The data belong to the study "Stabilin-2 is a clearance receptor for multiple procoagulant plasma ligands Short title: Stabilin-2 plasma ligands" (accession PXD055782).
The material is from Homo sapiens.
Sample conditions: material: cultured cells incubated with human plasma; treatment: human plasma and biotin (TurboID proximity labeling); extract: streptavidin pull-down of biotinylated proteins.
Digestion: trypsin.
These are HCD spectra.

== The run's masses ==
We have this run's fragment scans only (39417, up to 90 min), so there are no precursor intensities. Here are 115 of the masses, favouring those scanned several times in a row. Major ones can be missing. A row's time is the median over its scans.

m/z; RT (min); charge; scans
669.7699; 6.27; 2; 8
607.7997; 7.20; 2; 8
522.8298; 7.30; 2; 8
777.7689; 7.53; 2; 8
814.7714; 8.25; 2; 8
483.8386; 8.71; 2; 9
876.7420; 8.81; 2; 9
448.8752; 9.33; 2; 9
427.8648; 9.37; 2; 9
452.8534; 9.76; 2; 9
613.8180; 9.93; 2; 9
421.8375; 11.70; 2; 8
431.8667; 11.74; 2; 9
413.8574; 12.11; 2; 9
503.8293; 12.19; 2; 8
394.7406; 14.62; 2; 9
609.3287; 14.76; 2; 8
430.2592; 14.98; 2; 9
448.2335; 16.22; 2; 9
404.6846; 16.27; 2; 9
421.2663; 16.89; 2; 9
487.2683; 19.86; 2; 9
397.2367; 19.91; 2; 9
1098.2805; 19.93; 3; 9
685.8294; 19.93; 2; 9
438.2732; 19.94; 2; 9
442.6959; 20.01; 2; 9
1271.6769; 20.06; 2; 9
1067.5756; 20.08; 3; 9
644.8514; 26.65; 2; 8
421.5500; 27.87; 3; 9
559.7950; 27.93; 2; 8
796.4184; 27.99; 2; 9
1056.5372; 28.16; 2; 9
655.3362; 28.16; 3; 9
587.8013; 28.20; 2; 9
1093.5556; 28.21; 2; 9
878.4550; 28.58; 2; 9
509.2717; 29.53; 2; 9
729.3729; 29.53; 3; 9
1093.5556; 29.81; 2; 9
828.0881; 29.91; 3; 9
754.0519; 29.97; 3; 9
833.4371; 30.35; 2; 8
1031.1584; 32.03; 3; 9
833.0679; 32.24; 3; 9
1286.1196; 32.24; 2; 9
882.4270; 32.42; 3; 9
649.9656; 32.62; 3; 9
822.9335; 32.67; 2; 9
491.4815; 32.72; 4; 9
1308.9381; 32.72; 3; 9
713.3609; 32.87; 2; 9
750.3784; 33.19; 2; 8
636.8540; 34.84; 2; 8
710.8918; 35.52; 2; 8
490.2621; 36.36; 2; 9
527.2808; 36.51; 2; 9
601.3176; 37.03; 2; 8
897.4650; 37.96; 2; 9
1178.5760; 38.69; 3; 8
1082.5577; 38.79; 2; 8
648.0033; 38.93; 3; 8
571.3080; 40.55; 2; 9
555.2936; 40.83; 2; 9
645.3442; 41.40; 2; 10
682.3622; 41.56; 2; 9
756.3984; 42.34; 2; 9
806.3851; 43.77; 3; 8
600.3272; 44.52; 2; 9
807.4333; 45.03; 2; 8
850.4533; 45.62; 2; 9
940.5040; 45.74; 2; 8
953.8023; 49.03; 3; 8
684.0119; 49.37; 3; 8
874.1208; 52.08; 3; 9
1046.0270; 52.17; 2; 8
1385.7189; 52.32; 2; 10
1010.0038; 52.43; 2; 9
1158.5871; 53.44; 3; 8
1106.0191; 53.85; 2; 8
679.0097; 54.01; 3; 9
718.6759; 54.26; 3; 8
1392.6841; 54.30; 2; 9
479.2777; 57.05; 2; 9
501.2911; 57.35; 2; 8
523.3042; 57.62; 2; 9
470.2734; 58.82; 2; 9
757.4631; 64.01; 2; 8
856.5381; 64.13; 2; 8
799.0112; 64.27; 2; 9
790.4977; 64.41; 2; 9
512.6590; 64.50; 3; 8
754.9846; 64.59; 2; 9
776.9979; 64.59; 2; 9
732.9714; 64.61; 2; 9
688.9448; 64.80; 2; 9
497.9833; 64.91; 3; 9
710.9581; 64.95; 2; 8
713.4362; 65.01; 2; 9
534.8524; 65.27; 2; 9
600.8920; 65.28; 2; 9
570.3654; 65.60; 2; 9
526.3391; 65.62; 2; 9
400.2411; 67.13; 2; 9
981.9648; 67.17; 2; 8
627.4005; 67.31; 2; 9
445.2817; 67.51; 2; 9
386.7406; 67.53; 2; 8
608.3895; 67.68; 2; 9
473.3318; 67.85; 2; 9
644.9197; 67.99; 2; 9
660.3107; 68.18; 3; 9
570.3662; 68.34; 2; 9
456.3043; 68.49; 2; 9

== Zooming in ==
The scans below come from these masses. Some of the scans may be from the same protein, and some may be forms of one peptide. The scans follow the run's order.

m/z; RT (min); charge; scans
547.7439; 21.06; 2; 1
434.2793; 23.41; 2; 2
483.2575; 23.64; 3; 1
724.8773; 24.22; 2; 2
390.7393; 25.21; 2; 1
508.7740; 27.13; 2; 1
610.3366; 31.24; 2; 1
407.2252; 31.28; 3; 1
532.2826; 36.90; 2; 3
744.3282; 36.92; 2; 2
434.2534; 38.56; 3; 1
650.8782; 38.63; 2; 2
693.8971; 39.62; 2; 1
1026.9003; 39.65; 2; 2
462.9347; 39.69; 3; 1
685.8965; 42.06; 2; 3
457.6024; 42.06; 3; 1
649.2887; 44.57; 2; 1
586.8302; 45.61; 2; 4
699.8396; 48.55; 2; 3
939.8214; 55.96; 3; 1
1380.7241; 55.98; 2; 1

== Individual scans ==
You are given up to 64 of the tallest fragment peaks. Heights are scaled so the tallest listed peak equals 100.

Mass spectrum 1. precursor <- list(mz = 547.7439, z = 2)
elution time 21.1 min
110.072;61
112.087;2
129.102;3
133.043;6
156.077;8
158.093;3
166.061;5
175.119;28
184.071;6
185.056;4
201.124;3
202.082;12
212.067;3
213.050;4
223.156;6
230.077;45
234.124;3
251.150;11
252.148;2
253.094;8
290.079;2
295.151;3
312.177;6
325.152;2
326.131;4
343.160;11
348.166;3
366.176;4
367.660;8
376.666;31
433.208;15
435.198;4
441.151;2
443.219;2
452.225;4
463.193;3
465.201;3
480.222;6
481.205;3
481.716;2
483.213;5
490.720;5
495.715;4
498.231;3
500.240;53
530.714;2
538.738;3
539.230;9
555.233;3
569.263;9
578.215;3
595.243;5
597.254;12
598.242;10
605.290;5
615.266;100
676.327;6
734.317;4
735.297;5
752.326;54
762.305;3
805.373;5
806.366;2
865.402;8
Interpretation: NDLHN[Deamidated]GMHR
Conf.: 0.99
Also possible: none
Protein: Stabilin-2 (STAB2, Q8WWQ8)
Ion assignments:
mz,ion
175.119,y1
312.177,y2
443.219,y3
500.240,y4
615.266,y5
752.326,y6
376.666,y6 2+
865.402,y7
433.208,y7 2+
490.720,y8 2+
230.077,b2
343.160,b3
480.222,b4
595.243,b5
158.093,y1-NH3
295.151,y2-NH3
483.213,y4-NH3
598.242,y5-NH3
735.297,y6-NH3
481.716,y8-H2O 2+
212.067,b2-H2O
213.050,b2-NH3
325.152,b3-H2O
326.131,b3-NH3
463.193,b4-NH3
578.215,b5-NH3
202.082,a2
452.225,a4
538.738,p-H2O 2+
539.230,p-NH3 2+
223.156,LH-CO internal
251.150,LH internal
253.094,HN[Deamidated] internal
366.176,DLH internal
481.205,DLHN[Deamidated] internal
110.072,immonium H
112.087,immonium R-NH3

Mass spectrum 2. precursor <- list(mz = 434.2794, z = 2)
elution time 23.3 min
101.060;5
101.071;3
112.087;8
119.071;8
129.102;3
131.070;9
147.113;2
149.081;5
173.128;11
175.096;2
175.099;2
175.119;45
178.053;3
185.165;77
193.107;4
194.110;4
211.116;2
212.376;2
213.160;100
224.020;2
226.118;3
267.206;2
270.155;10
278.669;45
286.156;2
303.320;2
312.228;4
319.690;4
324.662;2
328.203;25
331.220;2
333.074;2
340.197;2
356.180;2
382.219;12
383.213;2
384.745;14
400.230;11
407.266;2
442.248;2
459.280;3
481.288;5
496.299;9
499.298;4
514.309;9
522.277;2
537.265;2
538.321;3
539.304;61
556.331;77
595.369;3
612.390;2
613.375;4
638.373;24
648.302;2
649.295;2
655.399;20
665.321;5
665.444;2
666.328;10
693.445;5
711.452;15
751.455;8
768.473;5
Interpretation: VLVPQRR
Conf.: 0.99
Also possible: none
Protein: Stabilin-2 (STAB2, Q8WWQ8)
Ion assignments:
mz,ion
175.119,y1
331.220,y2
459.280,y3
556.331,y4
278.669,y4 2+
655.399,y5
328.203,y5 2+
384.745,y6 2+
213.160,b2
312.228,b3
693.445,b6
442.248,y3-NH3
538.321,y4-H2O
539.304,y4-NH3
270.155,y4-NH3 2+
638.373,y5-NH3
319.690,y5-NH3 2+
751.455,y6-NH3
185.165,a2
665.444,a6
226.118,PQ internal
382.219,PQR internal
481.288,VPQR internal
101.071,immonium Q
112.087,immonium R-NH3

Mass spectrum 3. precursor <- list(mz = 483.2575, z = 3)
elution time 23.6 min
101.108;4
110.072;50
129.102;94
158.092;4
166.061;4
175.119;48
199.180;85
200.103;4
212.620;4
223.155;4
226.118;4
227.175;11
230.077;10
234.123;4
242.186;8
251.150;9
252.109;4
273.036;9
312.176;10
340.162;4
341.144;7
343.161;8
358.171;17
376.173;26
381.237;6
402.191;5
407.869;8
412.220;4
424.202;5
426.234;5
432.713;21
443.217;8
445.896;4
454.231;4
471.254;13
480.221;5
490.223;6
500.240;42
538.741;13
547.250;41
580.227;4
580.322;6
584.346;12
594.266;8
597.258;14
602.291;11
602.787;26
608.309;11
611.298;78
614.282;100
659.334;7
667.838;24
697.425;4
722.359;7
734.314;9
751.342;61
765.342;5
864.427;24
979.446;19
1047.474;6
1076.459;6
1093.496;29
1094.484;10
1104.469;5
Compared with scan 1, this peptide measures about 353.28 Da heavier. Recurring here: that scan's y1, y2, y3 and y4.
Interpretation: LLKNDLHNGMHR
Conf.: 0.99
Also possible: none
Protein: Stabilin-2 (STAB2, Q8WWQ8)
Ion assignments:
mz,ion
175.119,y1
312.176,y2
443.217,y3
500.240,y4
614.282,y5
751.342,y6
376.173,y6 2+
864.427,y7
432.713,y7 2+
979.446,y8
490.223,y8 2+
1093.496,y9
547.250,y9 2+
611.298,y10 2+
407.869,y10 3+
667.838,y11 2+
227.175,b2
584.346,b5
697.425,b6
158.092,y1-NH3
597.258,y5-NH3
734.314,y6-NH3
424.202,y7-NH3 2+
1076.459,y9-NH3
538.741,y9-NH3 2+
602.291,y10-H2O 2+
602.787,y10-NH3 2+
659.334,y11-NH3 2+
199.180,a2
223.155,LH-CO internal
230.077,ND internal
242.186,LK internal
251.150,LH internal
252.109,HN internal
343.161,NDL internal
358.171,KND internal
471.254,LKND internal
480.221,NDLH internal
101.108,immonium K
110.072,immonium H

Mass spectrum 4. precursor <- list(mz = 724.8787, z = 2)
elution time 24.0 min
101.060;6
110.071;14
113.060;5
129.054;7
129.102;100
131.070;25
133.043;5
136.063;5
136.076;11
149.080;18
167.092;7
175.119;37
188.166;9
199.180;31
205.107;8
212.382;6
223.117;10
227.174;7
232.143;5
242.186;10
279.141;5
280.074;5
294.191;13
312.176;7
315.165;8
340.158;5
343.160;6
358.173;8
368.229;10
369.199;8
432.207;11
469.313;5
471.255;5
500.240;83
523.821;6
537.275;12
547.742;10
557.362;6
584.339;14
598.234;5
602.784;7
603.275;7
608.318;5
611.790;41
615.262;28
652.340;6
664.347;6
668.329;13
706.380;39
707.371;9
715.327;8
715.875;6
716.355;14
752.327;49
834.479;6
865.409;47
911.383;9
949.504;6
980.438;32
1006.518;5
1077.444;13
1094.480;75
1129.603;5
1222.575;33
Relative to scan 3, the neutral mass is about 0.99 Da heavier. The peaks in common include that scan's b2, b5, y1, y2 and y4. Moved by the same mass: that scan's y5 to 615.262, y6 to 752.327, y7 to 865.409, y8 to 980.438, y9 to 1094.480.
Interpretation: LLKNDLHN[Deamidated]GMHR
Conf.: 0.99
Also possible: none
Protein: Stabilin-2 (STAB2, Q8WWQ8)
Ion assignments:
mz,ion
175.119,y1
312.176,y2
500.240,y4
615.262,y5
752.327,y6
865.409,y7
980.438,y8
1094.480,y9
547.742,y9 2+
1222.575,y10
611.790,y10 2+
668.329,y11 2+
227.174,b2
469.313,b4
584.339,b5
834.479,b7
949.504,b8
1006.518,b9
598.234,y5-NH3
1077.444,y9-NH3
602.784,y10-H2O 2+
603.275,y10-NH3 2+
199.180,a2
715.875,p-H2O 2+
716.355,p-NH3 2+
242.186,LK internal
343.160,NDL internal
358.173,KND internal
471.255,LKND internal
110.071,immonium H

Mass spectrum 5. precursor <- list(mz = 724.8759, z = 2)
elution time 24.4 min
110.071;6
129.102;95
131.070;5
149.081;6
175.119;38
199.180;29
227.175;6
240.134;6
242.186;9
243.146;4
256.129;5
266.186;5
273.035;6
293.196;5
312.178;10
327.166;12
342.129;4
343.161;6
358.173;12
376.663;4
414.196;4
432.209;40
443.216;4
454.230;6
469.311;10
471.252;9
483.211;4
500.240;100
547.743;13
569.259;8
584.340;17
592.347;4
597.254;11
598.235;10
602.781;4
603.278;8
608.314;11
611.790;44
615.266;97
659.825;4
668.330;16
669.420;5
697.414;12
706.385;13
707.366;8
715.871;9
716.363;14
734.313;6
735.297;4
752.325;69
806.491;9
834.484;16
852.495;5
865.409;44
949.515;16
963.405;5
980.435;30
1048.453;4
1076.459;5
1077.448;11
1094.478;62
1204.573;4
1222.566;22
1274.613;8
Same precursor as scan 4 and at about the same time. Recurring here: scan 4's y6, y7, y8, y9, y9 2+, y10, y10 2+ and y11 2+.
Interpretation: LLKNDLHN[Deamidated]GMHR
Conf.: 0.99
Also possible: none
Protein: Stabilin-2 (STAB2, Q8WWQ8)
Ion assignments:
mz,ion
175.119,y1
312.178,y2
443.216,y3
500.240,y4
615.266,y5
752.325,y6
376.663,y6 2+
865.409,y7
980.435,y8
1094.478,y9
547.743,y9 2+
1222.566,y10
611.790,y10 2+
668.330,y11 2+
227.175,b2
469.311,b4
584.340,b5
834.484,b7
949.515,b8
483.211,y4-NH3
598.235,y5-NH3
735.297,y6-NH3
963.405,y8-NH3
1076.459,y9-H2O
1077.448,y9-NH3
1204.573,y10-H2O
602.781,y10-H2O 2+
603.278,y10-NH3 2+
659.825,y11-NH3 2+
199.180,a2
806.491,a7
715.871,p-H2O 2+
716.363,p-NH3 2+
242.186,LK internal
243.146,KN internal
343.161,NDL internal
358.173,KND internal
110.071,immonium H

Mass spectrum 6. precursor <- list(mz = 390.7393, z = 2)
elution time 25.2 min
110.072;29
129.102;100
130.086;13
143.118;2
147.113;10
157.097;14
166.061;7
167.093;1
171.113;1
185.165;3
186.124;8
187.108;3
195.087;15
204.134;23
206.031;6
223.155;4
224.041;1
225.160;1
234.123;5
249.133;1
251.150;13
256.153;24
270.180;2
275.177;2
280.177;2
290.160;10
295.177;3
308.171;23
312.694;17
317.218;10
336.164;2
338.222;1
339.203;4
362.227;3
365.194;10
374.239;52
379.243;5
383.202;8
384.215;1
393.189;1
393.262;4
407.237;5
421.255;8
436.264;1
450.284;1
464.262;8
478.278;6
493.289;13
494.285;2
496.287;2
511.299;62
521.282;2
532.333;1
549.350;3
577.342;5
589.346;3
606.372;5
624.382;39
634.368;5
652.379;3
Interpretation: GVIHGLGK
Conf.: 0.99
Also possible: none
Protein: Stabilin-2 (STAB2, Q8WWQ8)
Ion assignments:
mz,ion
147.113,y1
204.134,y2
317.218,y3
374.239,y4
511.299,y5
256.153,y5 2+
624.382,y6
312.694,y6 2+
362.227,y7 2+
157.097,b2
270.180,b3
407.237,b4
464.262,b5
577.342,b6
634.368,b7
130.086,y1-NH3
186.124,y2-H2O
187.108,y2-NH3
129.102,a2
379.243,a4
436.264,a5
549.350,a6
606.372,a7
143.118,GL-CO internal
167.093,HG-CO internal
171.113,GL internal
195.087,HG internal
223.155,IH-CO internal
251.150,IH internal
308.171,IHG internal
365.194,HGLG internal
421.255,IHGL internal
110.072,immonium H

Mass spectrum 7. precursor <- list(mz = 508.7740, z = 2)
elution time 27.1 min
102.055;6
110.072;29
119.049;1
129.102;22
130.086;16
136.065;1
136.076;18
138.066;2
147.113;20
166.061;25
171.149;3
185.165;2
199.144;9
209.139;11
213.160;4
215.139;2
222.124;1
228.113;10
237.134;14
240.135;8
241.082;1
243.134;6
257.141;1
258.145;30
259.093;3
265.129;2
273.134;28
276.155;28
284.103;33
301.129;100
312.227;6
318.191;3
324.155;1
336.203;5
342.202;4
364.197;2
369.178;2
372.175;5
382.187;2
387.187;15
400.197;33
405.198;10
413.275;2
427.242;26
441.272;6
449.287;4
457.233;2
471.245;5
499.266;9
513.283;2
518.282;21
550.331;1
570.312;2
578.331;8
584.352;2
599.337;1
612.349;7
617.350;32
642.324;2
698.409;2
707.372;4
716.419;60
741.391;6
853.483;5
Interpretation: YHVVLEEK
Conf.: 0.99
Also possible: none
Protein: Stabilin-2 (STAB2, Q8WWQ8)
Ion assignments:
mz,ion
147.113,y1
276.155,y2
405.198,y3
518.282,y4
617.350,y5
716.419,y6
853.483,y7
427.242,y7 2+
301.129,b2
400.197,b3
499.266,b4
612.349,b5
741.391,b6
129.102,y1-H2O
130.086,y1-NH3
258.145,y2-H2O
387.187,y3-H2O
599.337,y5-H2O
698.409,y6-H2O
382.187,b3-H2O
273.134,a2
584.352,a5
171.149,VV-CO internal
185.165,VL-CO internal
199.144,VV internal
209.139,HV-CO internal
213.160,VL internal
215.139,LE-CO internal
237.134,HV internal
241.082,EE-H2O internal
243.134,LE internal
259.093,EE internal
312.227,VVL internal
336.203,HVV internal
342.202,VLE internal
372.175,LEE internal
441.272,VVLE internal
449.287,HVVL internal
471.245,VLEE internal
102.055,immonium E
110.072,immonium H
136.076,immonium Y

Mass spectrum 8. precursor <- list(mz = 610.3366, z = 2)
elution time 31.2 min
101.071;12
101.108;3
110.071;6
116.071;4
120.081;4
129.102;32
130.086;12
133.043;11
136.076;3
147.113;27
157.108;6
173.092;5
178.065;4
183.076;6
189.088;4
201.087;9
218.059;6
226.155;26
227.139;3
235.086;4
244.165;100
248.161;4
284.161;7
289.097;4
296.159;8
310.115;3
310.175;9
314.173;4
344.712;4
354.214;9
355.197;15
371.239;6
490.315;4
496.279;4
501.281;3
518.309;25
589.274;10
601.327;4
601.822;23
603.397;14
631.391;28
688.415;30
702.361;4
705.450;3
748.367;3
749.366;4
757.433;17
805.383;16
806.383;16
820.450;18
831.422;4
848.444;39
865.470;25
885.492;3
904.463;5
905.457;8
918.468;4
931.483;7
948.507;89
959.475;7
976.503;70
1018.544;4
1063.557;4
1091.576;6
Interpretation: RTLFIGC[Carbamidomethyl]QPK
Conf.: 0.99
Also possible: none
Protein: Stabilin-2 (STAB2, Q8WWQ8)
Ion assignments:
mz,ion
147.113,y1
244.165,y2
589.274,y5
702.361,y6
1063.557,y9
371.239,b3
518.309,b4
631.391,b5
688.415,b6
344.712,b6 2+
848.444,b7
976.503,b8
129.102,y1-H2O
130.086,y1-NH3
226.155,y2-H2O
227.139,y2-NH3
355.197,y3-NH3
354.214,b3-NH3
501.281,b4-NH3
831.422,b7-NH3
959.475,b8-NH3
490.315,a4
603.397,a5
820.450,a7
948.507,a8
601.327,p-H2O 2+
601.822,p-NH3 2+
218.059,GC[Carbamidomethyl] internal
289.097,C[Carbamidomethyl]Q internal
101.071,immonium Q
101.108,immonium K
120.081,immonium F
133.043,immonium C(cam)

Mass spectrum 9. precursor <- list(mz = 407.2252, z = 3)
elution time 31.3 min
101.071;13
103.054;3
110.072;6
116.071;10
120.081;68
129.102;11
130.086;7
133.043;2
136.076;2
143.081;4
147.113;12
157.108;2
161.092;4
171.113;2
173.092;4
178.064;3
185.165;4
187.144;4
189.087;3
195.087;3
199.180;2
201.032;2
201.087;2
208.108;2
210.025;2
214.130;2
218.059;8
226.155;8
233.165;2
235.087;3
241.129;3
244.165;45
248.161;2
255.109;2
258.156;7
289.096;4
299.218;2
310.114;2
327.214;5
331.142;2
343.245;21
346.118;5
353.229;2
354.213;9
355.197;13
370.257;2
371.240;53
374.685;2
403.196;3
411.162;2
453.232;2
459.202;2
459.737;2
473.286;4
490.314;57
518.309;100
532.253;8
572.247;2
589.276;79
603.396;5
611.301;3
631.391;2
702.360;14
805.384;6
The same neutral mass as scan 8, at another charge and at about the same time. The peaks in common include that scan's b3, b4, b5, y1, y2, y5 and y6.
Interpretation: RTLFIGC[Carbamidomethyl]QPK
Conf.: 0.99
Also possible: none
Protein: Stabilin-2 (STAB2, Q8WWQ8)
Ion assignments:
mz,ion
147.113,y1
244.165,y2
532.253,y4
589.276,y5
702.360,y6
258.156,b2
371.240,b3
518.309,b4
631.391,b5
129.102,y1-H2O
130.086,y1-NH3
226.155,y2-H2O
355.197,y3-NH3
572.247,y5-NH3
241.129,b2-NH3
353.229,b3-H2O
354.213,b3-NH3
343.245,a3
490.314,a4
603.396,a5
171.113,IG internal
218.059,GC[Carbamidomethyl] internal
289.096,C[Carbamidomethyl]Q internal
331.142,IGC[Carbamidomethyl] internal
346.118,GC[Carbamidomethyl]Q internal
459.202,IGC[Carbamidomethyl]Q internal
101.071,immonium Q
120.081,immonium F
133.043,immonium C(cam)

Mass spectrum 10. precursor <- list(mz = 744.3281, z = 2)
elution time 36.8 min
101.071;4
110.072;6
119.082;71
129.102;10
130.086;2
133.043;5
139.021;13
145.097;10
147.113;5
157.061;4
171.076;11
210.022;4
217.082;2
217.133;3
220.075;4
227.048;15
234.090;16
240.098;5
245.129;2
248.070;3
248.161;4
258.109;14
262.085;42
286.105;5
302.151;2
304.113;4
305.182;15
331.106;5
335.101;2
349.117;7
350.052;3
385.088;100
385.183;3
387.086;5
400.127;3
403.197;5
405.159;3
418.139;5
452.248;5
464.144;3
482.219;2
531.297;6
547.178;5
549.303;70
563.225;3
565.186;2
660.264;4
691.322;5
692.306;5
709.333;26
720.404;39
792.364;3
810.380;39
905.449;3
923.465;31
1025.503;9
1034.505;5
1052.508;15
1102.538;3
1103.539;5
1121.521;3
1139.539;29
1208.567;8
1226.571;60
Interpretation: TC[Carbamidomethyl]SSELTC[Carbamidomethyl]PFGTK
Conf.: 0.99
Also possible: none
Protein: Stabilin-2 (STAB2, Q8WWQ8)
Ion assignments:
mz,ion
147.113,y1
248.161,y2
305.182,y3
452.248,y4
549.303,y5
709.333,y6
810.380,y7
923.465,y8
1052.508,y9
1139.539,y10
1226.571,y11
262.085,b2
349.117,b3
565.186,b5
129.102,y1-H2O
130.086,y1-NH3
531.297,y5-H2O
691.322,y6-H2O
692.306,y6-NH3
792.364,y7-H2O
905.449,y8-H2O
1034.505,y9-H2O
1121.521,y10-H2O
1208.567,y11-H2O
331.106,b3-H2O
418.139,b4-H2O
547.178,b5-H2O
660.264,b6-H2O
234.090,a2
217.082,SE internal
217.133,PF-CO internal
220.075,C[Carbamidomethyl]S-CO internal
245.129,PF internal
248.070,C[Carbamidomethyl]S internal
286.105,SSE-H2O internal
302.151,PFG internal
304.113,SSE internal
335.101,C[Carbamidomethyl]SS internal
403.197,PFGT internal
405.159,C[Carbamidomethyl]PF internal
464.144,C[Carbamidomethyl]SSE internal
133.043,immonium C(cam)

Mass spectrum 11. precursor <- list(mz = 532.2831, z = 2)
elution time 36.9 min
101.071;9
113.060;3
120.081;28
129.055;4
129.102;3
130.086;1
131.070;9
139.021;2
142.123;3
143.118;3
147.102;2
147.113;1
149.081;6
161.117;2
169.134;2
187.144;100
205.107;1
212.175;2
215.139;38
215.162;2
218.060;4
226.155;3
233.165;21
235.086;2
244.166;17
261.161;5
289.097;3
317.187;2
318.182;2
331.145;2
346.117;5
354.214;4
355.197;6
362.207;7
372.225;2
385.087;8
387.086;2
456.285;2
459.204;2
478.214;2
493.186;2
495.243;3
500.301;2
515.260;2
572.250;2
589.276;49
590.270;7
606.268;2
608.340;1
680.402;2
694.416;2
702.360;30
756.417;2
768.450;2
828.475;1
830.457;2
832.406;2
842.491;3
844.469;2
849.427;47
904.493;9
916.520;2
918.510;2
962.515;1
Relative to scan 9, the neutral mass is about 156.10 Da lighter. The peaks in common include scan 9's y1, y2, y5 and y6. Shifted by that mass: scan 9's b3 to 215.139 (b2 here), b4 to 362.207 (b3 here).
Interpretation: TLFIGC[Carbamidomethyl]QPK
Conf.: 0.99
Also possible: none
Protein: Stabilin-2 (STAB2, Q8WWQ8)
Ion assignments:
mz,ion
147.113,y1
244.166,y2
372.225,y3
589.276,y5
702.360,y6
849.427,y7
962.515,y8
215.139,b2
362.207,b3
129.102,y1-H2O
130.086,y1-NH3
226.155,y2-H2O
354.214,y3-H2O
355.197,y3-NH3
572.250,y5-NH3
832.406,y7-NH3
187.144,a2
218.060,GC[Carbamidomethyl] internal
233.165,LF-CO internal
261.161,LF internal
289.097,C[Carbamidomethyl]Q internal
318.182,FIG internal
331.145,IGC[Carbamidomethyl] internal
346.117,GC[Carbamidomethyl]Q internal
459.204,IGC[Carbamidomethyl]Q internal
478.214,FIGC[Carbamidomethyl] internal
101.071,immonium Q
120.081,immonium F

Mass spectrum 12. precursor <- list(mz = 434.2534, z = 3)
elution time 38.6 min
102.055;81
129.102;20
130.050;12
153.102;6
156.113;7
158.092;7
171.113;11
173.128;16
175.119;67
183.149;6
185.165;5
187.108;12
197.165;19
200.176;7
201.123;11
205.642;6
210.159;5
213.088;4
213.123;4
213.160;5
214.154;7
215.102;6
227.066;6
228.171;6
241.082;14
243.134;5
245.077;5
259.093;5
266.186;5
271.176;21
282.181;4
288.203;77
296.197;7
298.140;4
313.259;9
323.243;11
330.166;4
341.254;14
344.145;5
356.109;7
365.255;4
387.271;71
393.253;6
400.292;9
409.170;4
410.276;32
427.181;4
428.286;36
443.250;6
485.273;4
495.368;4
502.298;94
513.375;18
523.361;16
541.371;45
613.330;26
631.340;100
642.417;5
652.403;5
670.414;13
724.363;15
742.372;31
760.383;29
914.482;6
Interpretation: KVLSLEEDVLR
Conf.: 0.99
Also possible: none
Protein: Stabilin-2 (STAB2, Q8WWQ8)
Ion assignments:
mz,ion
175.119,y1
288.203,y2
387.271,y3
502.298,y4
631.340,y5
760.383,y6
228.171,b2
341.254,b3
428.286,b4
541.371,b5
670.414,b6
914.482,b8
158.092,y1-NH3
271.176,y2-NH3
485.273,y4-NH3
613.330,y5-H2O
742.372,y6-H2O
210.159,b2-H2O
323.243,b3-H2O
410.276,b4-H2O
205.642,b4-H2O 2+
523.361,b5-H2O
652.403,b6-H2O
200.176,a2
313.259,a3
400.292,a4
513.375,a5
642.417,a6
173.128,LS-CO internal
185.165,VL-CO internal
187.108,DV-CO internal
201.123,LS internal
213.160,VL internal
215.102,DV internal
227.066,ED-H2O internal
241.082,EE-H2O internal
243.134,LE internal
245.077,ED internal
259.093,EE internal
330.166,SLE internal
344.145,EDV internal
443.250,LSLE internal
102.055,immonium E

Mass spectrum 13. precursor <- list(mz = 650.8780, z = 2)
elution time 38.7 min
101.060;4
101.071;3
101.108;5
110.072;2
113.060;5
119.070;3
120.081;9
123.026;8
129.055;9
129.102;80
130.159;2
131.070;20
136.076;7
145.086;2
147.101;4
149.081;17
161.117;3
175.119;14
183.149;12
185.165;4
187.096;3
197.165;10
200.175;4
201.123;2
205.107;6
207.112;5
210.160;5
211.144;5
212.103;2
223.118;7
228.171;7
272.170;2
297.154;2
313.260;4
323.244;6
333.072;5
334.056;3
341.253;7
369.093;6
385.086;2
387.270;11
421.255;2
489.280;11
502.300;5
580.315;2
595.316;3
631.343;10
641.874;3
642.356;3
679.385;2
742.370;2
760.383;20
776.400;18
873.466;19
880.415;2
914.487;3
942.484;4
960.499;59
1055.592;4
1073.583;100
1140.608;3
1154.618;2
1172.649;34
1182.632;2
The same neutral mass as scan 12, in a different charge state and at about the same time. Shared peaks include scan 12's b2, b3, b8, y1, y3, y4, y5 and y6.
Interpretation: KVLSLEEDVLR
Conf.: 0.99
Also possible: none
Protein: Stabilin-2 (STAB2, Q8WWQ8)
Ion assignments:
mz,ion
175.119,y1
387.270,y3
502.300,y4
631.343,y5
760.383,y6
873.466,y7
960.499,y8
1073.583,y9
1172.649,y10
228.171,b2
341.253,b3
914.487,b8
742.370,y6-H2O
942.484,y8-H2O
210.160,b2-H2O
211.144,b2-NH3
323.244,b3-H2O
101.108,a1
200.175,a2
313.260,a3
641.874,p-H2O 2+
201.123,LS internal

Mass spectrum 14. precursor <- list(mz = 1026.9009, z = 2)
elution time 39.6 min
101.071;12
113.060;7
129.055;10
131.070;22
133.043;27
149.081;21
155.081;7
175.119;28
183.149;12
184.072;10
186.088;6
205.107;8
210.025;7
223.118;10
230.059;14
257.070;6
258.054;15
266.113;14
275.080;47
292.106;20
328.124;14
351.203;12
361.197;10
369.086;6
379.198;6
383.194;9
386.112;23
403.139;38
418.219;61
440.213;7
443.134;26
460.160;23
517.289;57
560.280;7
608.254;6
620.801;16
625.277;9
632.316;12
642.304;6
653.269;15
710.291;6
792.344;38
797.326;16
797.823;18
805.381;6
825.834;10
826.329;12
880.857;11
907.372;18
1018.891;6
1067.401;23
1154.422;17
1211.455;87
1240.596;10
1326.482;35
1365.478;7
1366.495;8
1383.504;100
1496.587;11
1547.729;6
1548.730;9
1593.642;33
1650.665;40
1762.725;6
Interpretation: C[Carbamidomethyl]NQGPLGDGSC[Carbamidomethyl]DC[Carbamidomethyl]DVGWR
Conf.: 0.99
Also possible: none
Protein: Stabilin-2 (STAB2, Q8WWQ8)
Ion assignments:
mz,ion
175.119,y1
361.197,y2
418.219,y3
517.289,y4
632.316,y5
792.344,y6
907.372,y7
1067.401,y8
1211.455,y10
1326.482,y11
1383.504,y12
1496.587,y13
1593.642,y14
797.326,y14 2+
1650.665,y15
825.834,y15 2+
275.080,b2
403.139,b3
460.160,b4
880.857,y16-H2O 2+
257.070,b2-H2O
258.054,b2-NH3
386.112,b3-NH3
443.134,b4-NH3
653.269,b6-NH3
710.291,b7-NH3
133.043,a1
155.081,GP internal
186.088,QG internal
383.194,PLGD internal
440.213,PLGDG internal
101.071,immonium Q
797.823,y14 2+ isotope
826.329,y15 2+ isotope

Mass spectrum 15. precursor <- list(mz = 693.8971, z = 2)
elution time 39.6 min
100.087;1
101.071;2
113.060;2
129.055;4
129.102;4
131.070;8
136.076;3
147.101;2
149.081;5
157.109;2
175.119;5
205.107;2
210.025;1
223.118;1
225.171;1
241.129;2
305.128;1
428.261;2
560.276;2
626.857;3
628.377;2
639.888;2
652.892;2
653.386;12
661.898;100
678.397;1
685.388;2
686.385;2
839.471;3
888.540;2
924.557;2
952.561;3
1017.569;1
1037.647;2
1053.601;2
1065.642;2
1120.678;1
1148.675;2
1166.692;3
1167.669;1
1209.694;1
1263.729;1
Interpretation: RLTGSLPNLLM[Oxidation]R
Conf.: 0.90
Also possible: none
Protein: Stabilin-2 (STAB2, Q8WWQ8)
Ion assignments:
mz,ion
175.119,y1
428.261,b4
628.377,b6
839.471,b8
952.561,b9
1065.642,b10
157.109,y1-H2O
305.128,y2-NH3
1053.601,y10-CH4SO
1166.692,y11-CH4SO
1148.675,b11-CH4SO
924.557,a9
1037.647,a10
661.898,p-CH4SO 2+
685.388,p-NH3 2+

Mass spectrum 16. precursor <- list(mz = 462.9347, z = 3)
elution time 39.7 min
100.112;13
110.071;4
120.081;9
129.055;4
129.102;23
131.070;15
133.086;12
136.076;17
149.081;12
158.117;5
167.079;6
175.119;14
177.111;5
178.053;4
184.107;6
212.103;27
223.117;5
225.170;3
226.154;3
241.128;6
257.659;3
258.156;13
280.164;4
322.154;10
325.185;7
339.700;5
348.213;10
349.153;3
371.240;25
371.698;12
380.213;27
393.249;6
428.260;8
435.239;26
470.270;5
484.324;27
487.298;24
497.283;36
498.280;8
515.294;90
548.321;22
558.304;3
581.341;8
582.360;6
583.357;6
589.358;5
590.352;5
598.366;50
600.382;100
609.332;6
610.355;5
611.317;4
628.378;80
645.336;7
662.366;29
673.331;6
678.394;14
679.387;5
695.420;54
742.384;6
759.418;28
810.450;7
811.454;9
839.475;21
The same neutral mass as scan 15, at another charge and at about the same time. Recurring here: scan 15's b4, b6, b8 and y1.
Interpretation: RLTGSLPNLLM[Oxidation]R
Conf.: 0.98
Also possible: none
Protein: Stabilin-2 (STAB2, Q8WWQ8)
Ion assignments:
mz,ion
175.119,y1
322.154,y2
435.239,y3
548.321,y4
662.366,y5
759.418,y6
380.213,y6 2+
371.240,b3
428.260,b4
515.294,b5
628.378,b6
839.475,b8
258.156,y2-CH4SO
484.324,y4-CH4SO
598.366,y5-CH4SO
645.336,y5-NH3
695.420,y6-CH4SO
348.213,y6-CH4SO 2+
371.698,y6-NH3 2+
497.283,b5-H2O
487.298,a5
600.382,a6
184.107,PN-CO internal
212.103,PN internal
325.185,LPN internal

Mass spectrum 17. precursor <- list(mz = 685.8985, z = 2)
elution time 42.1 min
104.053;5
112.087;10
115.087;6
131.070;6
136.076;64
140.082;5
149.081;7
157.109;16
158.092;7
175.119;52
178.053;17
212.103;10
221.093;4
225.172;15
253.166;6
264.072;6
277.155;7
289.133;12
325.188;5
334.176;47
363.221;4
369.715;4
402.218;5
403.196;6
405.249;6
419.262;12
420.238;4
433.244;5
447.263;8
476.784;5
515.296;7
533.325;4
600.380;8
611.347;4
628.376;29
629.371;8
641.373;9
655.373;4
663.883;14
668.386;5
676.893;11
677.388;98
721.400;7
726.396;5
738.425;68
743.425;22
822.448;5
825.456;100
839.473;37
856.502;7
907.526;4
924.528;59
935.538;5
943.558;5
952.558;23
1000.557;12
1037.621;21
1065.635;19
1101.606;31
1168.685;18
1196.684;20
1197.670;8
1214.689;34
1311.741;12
Compared with scan 15, this peptide measures about 16.00 Da lighter. Shared peaks include scan 15's b6, b8, b9, b10 and y1.
Interpretation: RLTGSLPNLLMR
Conf.: 0.99
Also possible: none
Protein: Stabilin-2 (STAB2, Q8WWQ8)
Ion assignments:
mz,ion
175.119,y1
743.425,y6
856.502,y7
1000.557,y9
1101.606,y10
1214.689,y11
515.296,b5
628.376,b6
363.221,b7 2+
839.473,b8
420.238,b8 2+
952.558,b9
476.784,b9 2+
1065.635,b10
533.325,b10 2+
1196.684,b11
157.109,y1-H2O
158.092,y1-NH3
289.133,y2-NH3
402.218,y3-NH3
726.396,y6-NH3
1197.670,y11-NH3
253.166,b2-NH3
611.347,b6-NH3
822.448,b8-NH3
935.538,b9-NH3
600.380,a6
1168.685,a11
676.893,p-H2O 2+
677.388,p-NH3 2+
212.103,PN internal
325.188,LPN internal
104.053,immonium M
112.087,immonium R-NH3
Likely interfering peptide: LGYLVSPPQQIR/2 at m/z 685.89, with b3 334.176, b4 447.263, y5 641.373, y6 738.425, y7 825.456, y8 924.528

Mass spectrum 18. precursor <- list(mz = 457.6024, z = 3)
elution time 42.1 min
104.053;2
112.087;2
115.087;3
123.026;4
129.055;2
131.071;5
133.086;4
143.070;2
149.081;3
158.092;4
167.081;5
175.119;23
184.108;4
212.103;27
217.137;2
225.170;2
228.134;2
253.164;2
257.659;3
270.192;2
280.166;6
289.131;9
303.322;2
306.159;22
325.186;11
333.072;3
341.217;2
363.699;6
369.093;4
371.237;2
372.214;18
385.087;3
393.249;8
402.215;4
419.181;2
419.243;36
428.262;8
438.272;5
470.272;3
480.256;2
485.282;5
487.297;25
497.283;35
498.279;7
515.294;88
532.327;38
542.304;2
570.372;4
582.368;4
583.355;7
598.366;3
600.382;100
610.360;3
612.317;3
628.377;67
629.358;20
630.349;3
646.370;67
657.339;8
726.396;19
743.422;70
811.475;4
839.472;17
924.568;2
Same neutral mass as scan 17, at another charge and at about the same time. The peaks in common include scan 17's b5, b6, b8, y1 and y6.
Interpretation: RLTGSLPNLLMR
Conf.: 0.99
Also possible: none
Protein: Stabilin-2 (STAB2, Q8WWQ8)
Ion assignments:
mz,ion
175.119,y1
306.159,y2
419.243,y3
532.327,y4
646.370,y5
743.422,y6
372.214,y6 2+
270.192,b2
371.237,b3
428.262,b4
515.294,b5
628.377,b6
839.472,b8
158.092,y1-NH3
289.131,y2-NH3
402.215,y3-NH3
726.396,y6-NH3
363.699,y6-NH3 2+
542.304,y10-H2O 2+
253.164,b2-NH3
497.283,b5-H2O
610.360,b6-H2O
487.297,a5
600.382,a6
811.475,a8
184.108,PN-CO internal
212.103,PN internal
228.134,NL internal
325.186,LPN internal
341.217,NLL internal
438.272,LPNL internal
104.053,immonium M
112.087,immonium R-NH3

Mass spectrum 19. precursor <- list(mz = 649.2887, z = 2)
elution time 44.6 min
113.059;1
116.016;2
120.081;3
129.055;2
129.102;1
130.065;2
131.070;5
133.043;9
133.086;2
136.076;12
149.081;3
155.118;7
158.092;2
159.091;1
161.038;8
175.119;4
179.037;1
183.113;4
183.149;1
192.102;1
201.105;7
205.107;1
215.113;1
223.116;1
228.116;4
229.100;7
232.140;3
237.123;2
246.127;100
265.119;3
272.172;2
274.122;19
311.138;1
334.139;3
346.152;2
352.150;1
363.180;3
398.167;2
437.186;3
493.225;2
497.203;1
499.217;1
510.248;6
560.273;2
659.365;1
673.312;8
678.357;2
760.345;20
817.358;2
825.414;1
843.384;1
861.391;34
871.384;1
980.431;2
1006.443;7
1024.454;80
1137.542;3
Interpretation: C[Carbamidomethyl]IYTSYFMGR
Conf.: 0.99
Also possible: none
Protein: Stabilin-2 (STAB2, Q8WWQ8)
Ion assignments:
mz,ion
175.119,y1
232.140,y2
363.180,y3
510.248,y4
673.312,y5
760.345,y6
861.391,y7
1024.454,y8
1137.542,y9
274.122,b2
437.186,b3
158.092,y1-NH3
215.113,y2-NH3
346.152,y3-NH3
493.225,y4-NH3
843.384,y7-H2O
1006.443,y8-H2O
560.273,y9-H2O 2+
133.043,a1
246.127,a2
237.123,YT-CO internal
265.119,YT internal
311.138,YF internal
334.139,YTS-H2O internal
352.150,YTS internal
398.167,SYF internal
499.217,TSYF internal
120.081,immonium F
136.076,immonium Y

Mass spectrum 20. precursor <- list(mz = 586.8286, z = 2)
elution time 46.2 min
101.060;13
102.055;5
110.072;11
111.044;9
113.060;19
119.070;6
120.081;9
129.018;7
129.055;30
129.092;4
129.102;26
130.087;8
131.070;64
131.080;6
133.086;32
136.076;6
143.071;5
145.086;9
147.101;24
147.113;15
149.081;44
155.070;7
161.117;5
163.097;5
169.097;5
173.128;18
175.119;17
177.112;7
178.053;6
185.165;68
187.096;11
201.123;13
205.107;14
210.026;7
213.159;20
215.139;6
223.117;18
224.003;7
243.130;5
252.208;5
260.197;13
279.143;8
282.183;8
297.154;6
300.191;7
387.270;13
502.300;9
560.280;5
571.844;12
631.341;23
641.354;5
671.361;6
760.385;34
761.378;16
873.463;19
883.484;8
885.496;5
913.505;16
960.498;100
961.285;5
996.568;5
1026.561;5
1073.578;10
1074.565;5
Compared with scan 12, the neutral mass is about 128.10 Da lighter. The peaks in common include that scan's y1, y3, y4, y5 and y6. Moved by the same mass: that scan's b3 to 213.159 (b2 here), b4 to 300.191 (b3 here).
Interpretation: VLSLEEDVLR
Conf.: 0.99
Also possible: none
Protein: Stabilin-2 (STAB2, Q8WWQ8)
Ion assignments:
mz,ion
175.119,y1
387.270,y3
502.300,y4
631.341,y5
760.385,y6
873.463,y7
960.498,y8
1073.578,y9
213.159,b2
300.191,b3
671.361,b6
282.183,b3-H2O
185.165,a2
102.055,immonium E

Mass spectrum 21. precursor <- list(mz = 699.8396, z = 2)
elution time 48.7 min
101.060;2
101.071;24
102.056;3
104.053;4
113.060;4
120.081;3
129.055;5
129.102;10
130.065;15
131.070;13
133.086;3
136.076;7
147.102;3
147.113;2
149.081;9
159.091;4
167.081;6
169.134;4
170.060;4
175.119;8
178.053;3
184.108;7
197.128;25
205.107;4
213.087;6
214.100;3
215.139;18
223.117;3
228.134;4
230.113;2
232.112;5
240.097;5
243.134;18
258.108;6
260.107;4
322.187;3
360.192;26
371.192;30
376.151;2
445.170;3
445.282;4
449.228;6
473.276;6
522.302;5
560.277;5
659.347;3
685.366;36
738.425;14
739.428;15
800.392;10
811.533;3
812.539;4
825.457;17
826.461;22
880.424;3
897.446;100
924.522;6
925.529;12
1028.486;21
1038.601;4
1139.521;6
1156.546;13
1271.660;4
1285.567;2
Interpretation: LEQMPDYSIFR
Conf.: 0.99
Also possible: none
Protein: Stabilin-2 (STAB2, Q8WWQ8)
Ion assignments:
mz,ion
175.119,y1
322.187,y2
522.302,y4
685.366,y5
800.392,y6
897.446,y7
449.228,y7 2+
1028.486,y8
1156.546,y9
243.134,b2
371.192,b3
880.424,y7-NH3
1139.521,y9-NH3
215.139,a2
213.087,PD internal
230.113,EQ-CO internal
232.112,QM-CO internal
240.097,EQ-H2O internal
258.108,EQ internal
260.107,QM internal
376.151,PDY internal
101.071,immonium Q
102.056,immonium E
104.053,immonium M
120.081,immonium F
136.076,immonium Y

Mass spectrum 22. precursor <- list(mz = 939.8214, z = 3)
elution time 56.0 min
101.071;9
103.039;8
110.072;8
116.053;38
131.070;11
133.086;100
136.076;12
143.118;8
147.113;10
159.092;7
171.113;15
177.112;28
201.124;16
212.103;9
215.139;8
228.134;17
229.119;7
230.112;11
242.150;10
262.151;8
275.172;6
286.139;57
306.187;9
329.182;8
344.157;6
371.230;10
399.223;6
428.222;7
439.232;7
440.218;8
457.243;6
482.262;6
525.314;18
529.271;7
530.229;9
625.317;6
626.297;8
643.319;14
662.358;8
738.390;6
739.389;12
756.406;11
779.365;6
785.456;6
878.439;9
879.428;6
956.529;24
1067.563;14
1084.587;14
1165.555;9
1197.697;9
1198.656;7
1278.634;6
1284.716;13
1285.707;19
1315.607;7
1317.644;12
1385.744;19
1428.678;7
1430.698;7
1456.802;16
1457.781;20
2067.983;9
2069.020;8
Interpretation: VADLQTLSSSDMLATSLQGNFLH[Carbamidomethyl]LAK
Conf.: 0.25
Also possible: none
Protein: Stabilin-2 (STAB2, Q8WWQ8), if the peptide is right
Ion assignments:
mz,ion
147.113,y1
525.314,y4
956.529,y8
1084.587,y9
1284.716,y11
1385.744,y12
1456.802,y13
171.113,b2
286.139,b3
399.223,b4
201.124,y2-NH3
1067.563,y9-NH3
143.118,a2
371.230,a4
329.182,SLQ internal
101.071,immonium Q
110.072,immonium H

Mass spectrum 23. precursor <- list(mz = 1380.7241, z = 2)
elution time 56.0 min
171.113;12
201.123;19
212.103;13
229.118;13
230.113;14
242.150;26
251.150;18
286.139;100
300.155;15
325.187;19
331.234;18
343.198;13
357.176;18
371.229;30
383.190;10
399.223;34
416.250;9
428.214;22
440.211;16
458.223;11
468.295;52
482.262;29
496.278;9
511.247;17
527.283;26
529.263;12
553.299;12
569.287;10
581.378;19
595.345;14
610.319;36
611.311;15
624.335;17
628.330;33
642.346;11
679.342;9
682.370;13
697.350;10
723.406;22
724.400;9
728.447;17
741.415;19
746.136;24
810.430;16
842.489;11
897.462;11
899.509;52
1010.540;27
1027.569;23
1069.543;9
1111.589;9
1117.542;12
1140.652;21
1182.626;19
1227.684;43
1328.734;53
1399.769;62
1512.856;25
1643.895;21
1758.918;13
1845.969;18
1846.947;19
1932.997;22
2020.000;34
Interpretation: VADLQTLSSSDMLATSLQGNFLHLAK
Conf.: 0.90
Also possible: none
Protein: Stabilin-2 (STAB2, Q8WWQ8)
Ion assignments:
mz,ion
331.234,y3
468.295,y4
581.378,y5
728.447,y6
842.489,y7
899.509,y8
1027.569,y9
1140.652,y10
1227.684,y11
1328.734,y12
1399.769,y13
1512.856,y14
1643.895,y15
1758.918,y16
1845.969,y17
1932.997,y18
171.113,b2
286.139,b3
399.223,b4
527.283,b5
628.330,b6
741.415,b7
1117.542,b11
201.123,y2-NH3
1010.540,y9-NH3
610.319,b6-H2O
723.406,b7-H2O
810.430,b8-H2O
897.462,b9-H2O
371.229,a4
212.103,QT-H2O internal
229.118,DL internal
230.113,QT internal
242.150,LQ internal
251.150,LH internal
300.155,ADL internal
325.187,LQT-H2O internal
343.198,LQT internal
357.176,DLQ internal
428.214,ADLQ internal
458.223,DLQT internal

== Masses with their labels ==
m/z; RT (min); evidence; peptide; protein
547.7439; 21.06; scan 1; NDLHN[Deamidated]GMHR; STAB2
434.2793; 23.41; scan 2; VLVPQRR; STAB2
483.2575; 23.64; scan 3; LLKNDLHNGMHR; STAB2
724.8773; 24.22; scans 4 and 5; LLKNDLHN[Deamidated]GMHR; STAB2
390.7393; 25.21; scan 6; GVIHGLGK; STAB2
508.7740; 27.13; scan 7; YHVVLEEK; STAB2
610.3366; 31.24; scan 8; RTLFIGC[Carbamidomethyl]QPK; STAB2
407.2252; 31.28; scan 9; RTLFIGC[Carbamidomethyl]QPK; STAB2
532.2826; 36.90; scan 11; TLFIGC[Carbamidomethyl]QPK; STAB2
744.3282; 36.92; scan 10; TC[Carbamidomethyl]SSELTC[Carbamidomethyl]PFGTK; STAB2
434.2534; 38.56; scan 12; KVLSLEEDVLR; STAB2
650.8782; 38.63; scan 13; KVLSLEEDVLR; STAB2
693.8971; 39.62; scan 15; RLTGSLPNLLM[Oxidation]R; STAB2
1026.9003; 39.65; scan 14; C[Carbamidomethyl]NQGPLGDGSC[Carbamidomethyl]DC[Carbamidomethyl]DVGWR; STAB2
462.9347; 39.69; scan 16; RLTGSLPNLLM[Oxidation]R; STAB2
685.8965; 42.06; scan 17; RLTGSLPNLLMR; STAB2
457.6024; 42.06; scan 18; RLTGSLPNLLMR; STAB2
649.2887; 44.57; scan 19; C[Carbamidomethyl]IYTSYFMGR; STAB2
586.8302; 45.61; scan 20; VLSLEEDVLR; STAB2
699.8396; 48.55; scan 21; LEQMPDYSIFR; STAB2
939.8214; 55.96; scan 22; VADLQTLSSSDMLATSLQGNFLH[Carbamidomethyl]LAK (only a guess); STAB2, if the peptide is right
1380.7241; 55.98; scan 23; VADLQTLSSSDMLATSLQGNFLHLAK; STAB2

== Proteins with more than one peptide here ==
- Scans 1, 2, 3, 4, 5, 6, 7, 8, 9, 10, 11, 12, 13, 14, 15, 16, 17, 18, 19, 20, 21 and 23: 15 peptides of Stabilin-2 (STAB2, Q8WWQ8). These scans cover residues 1071-1096, 1126-1154, 1190-1220, 1256-1263, 1286-1298, 1307-1326 and 1406-1423 of its 2551 residues. Scan 22 may belong here too.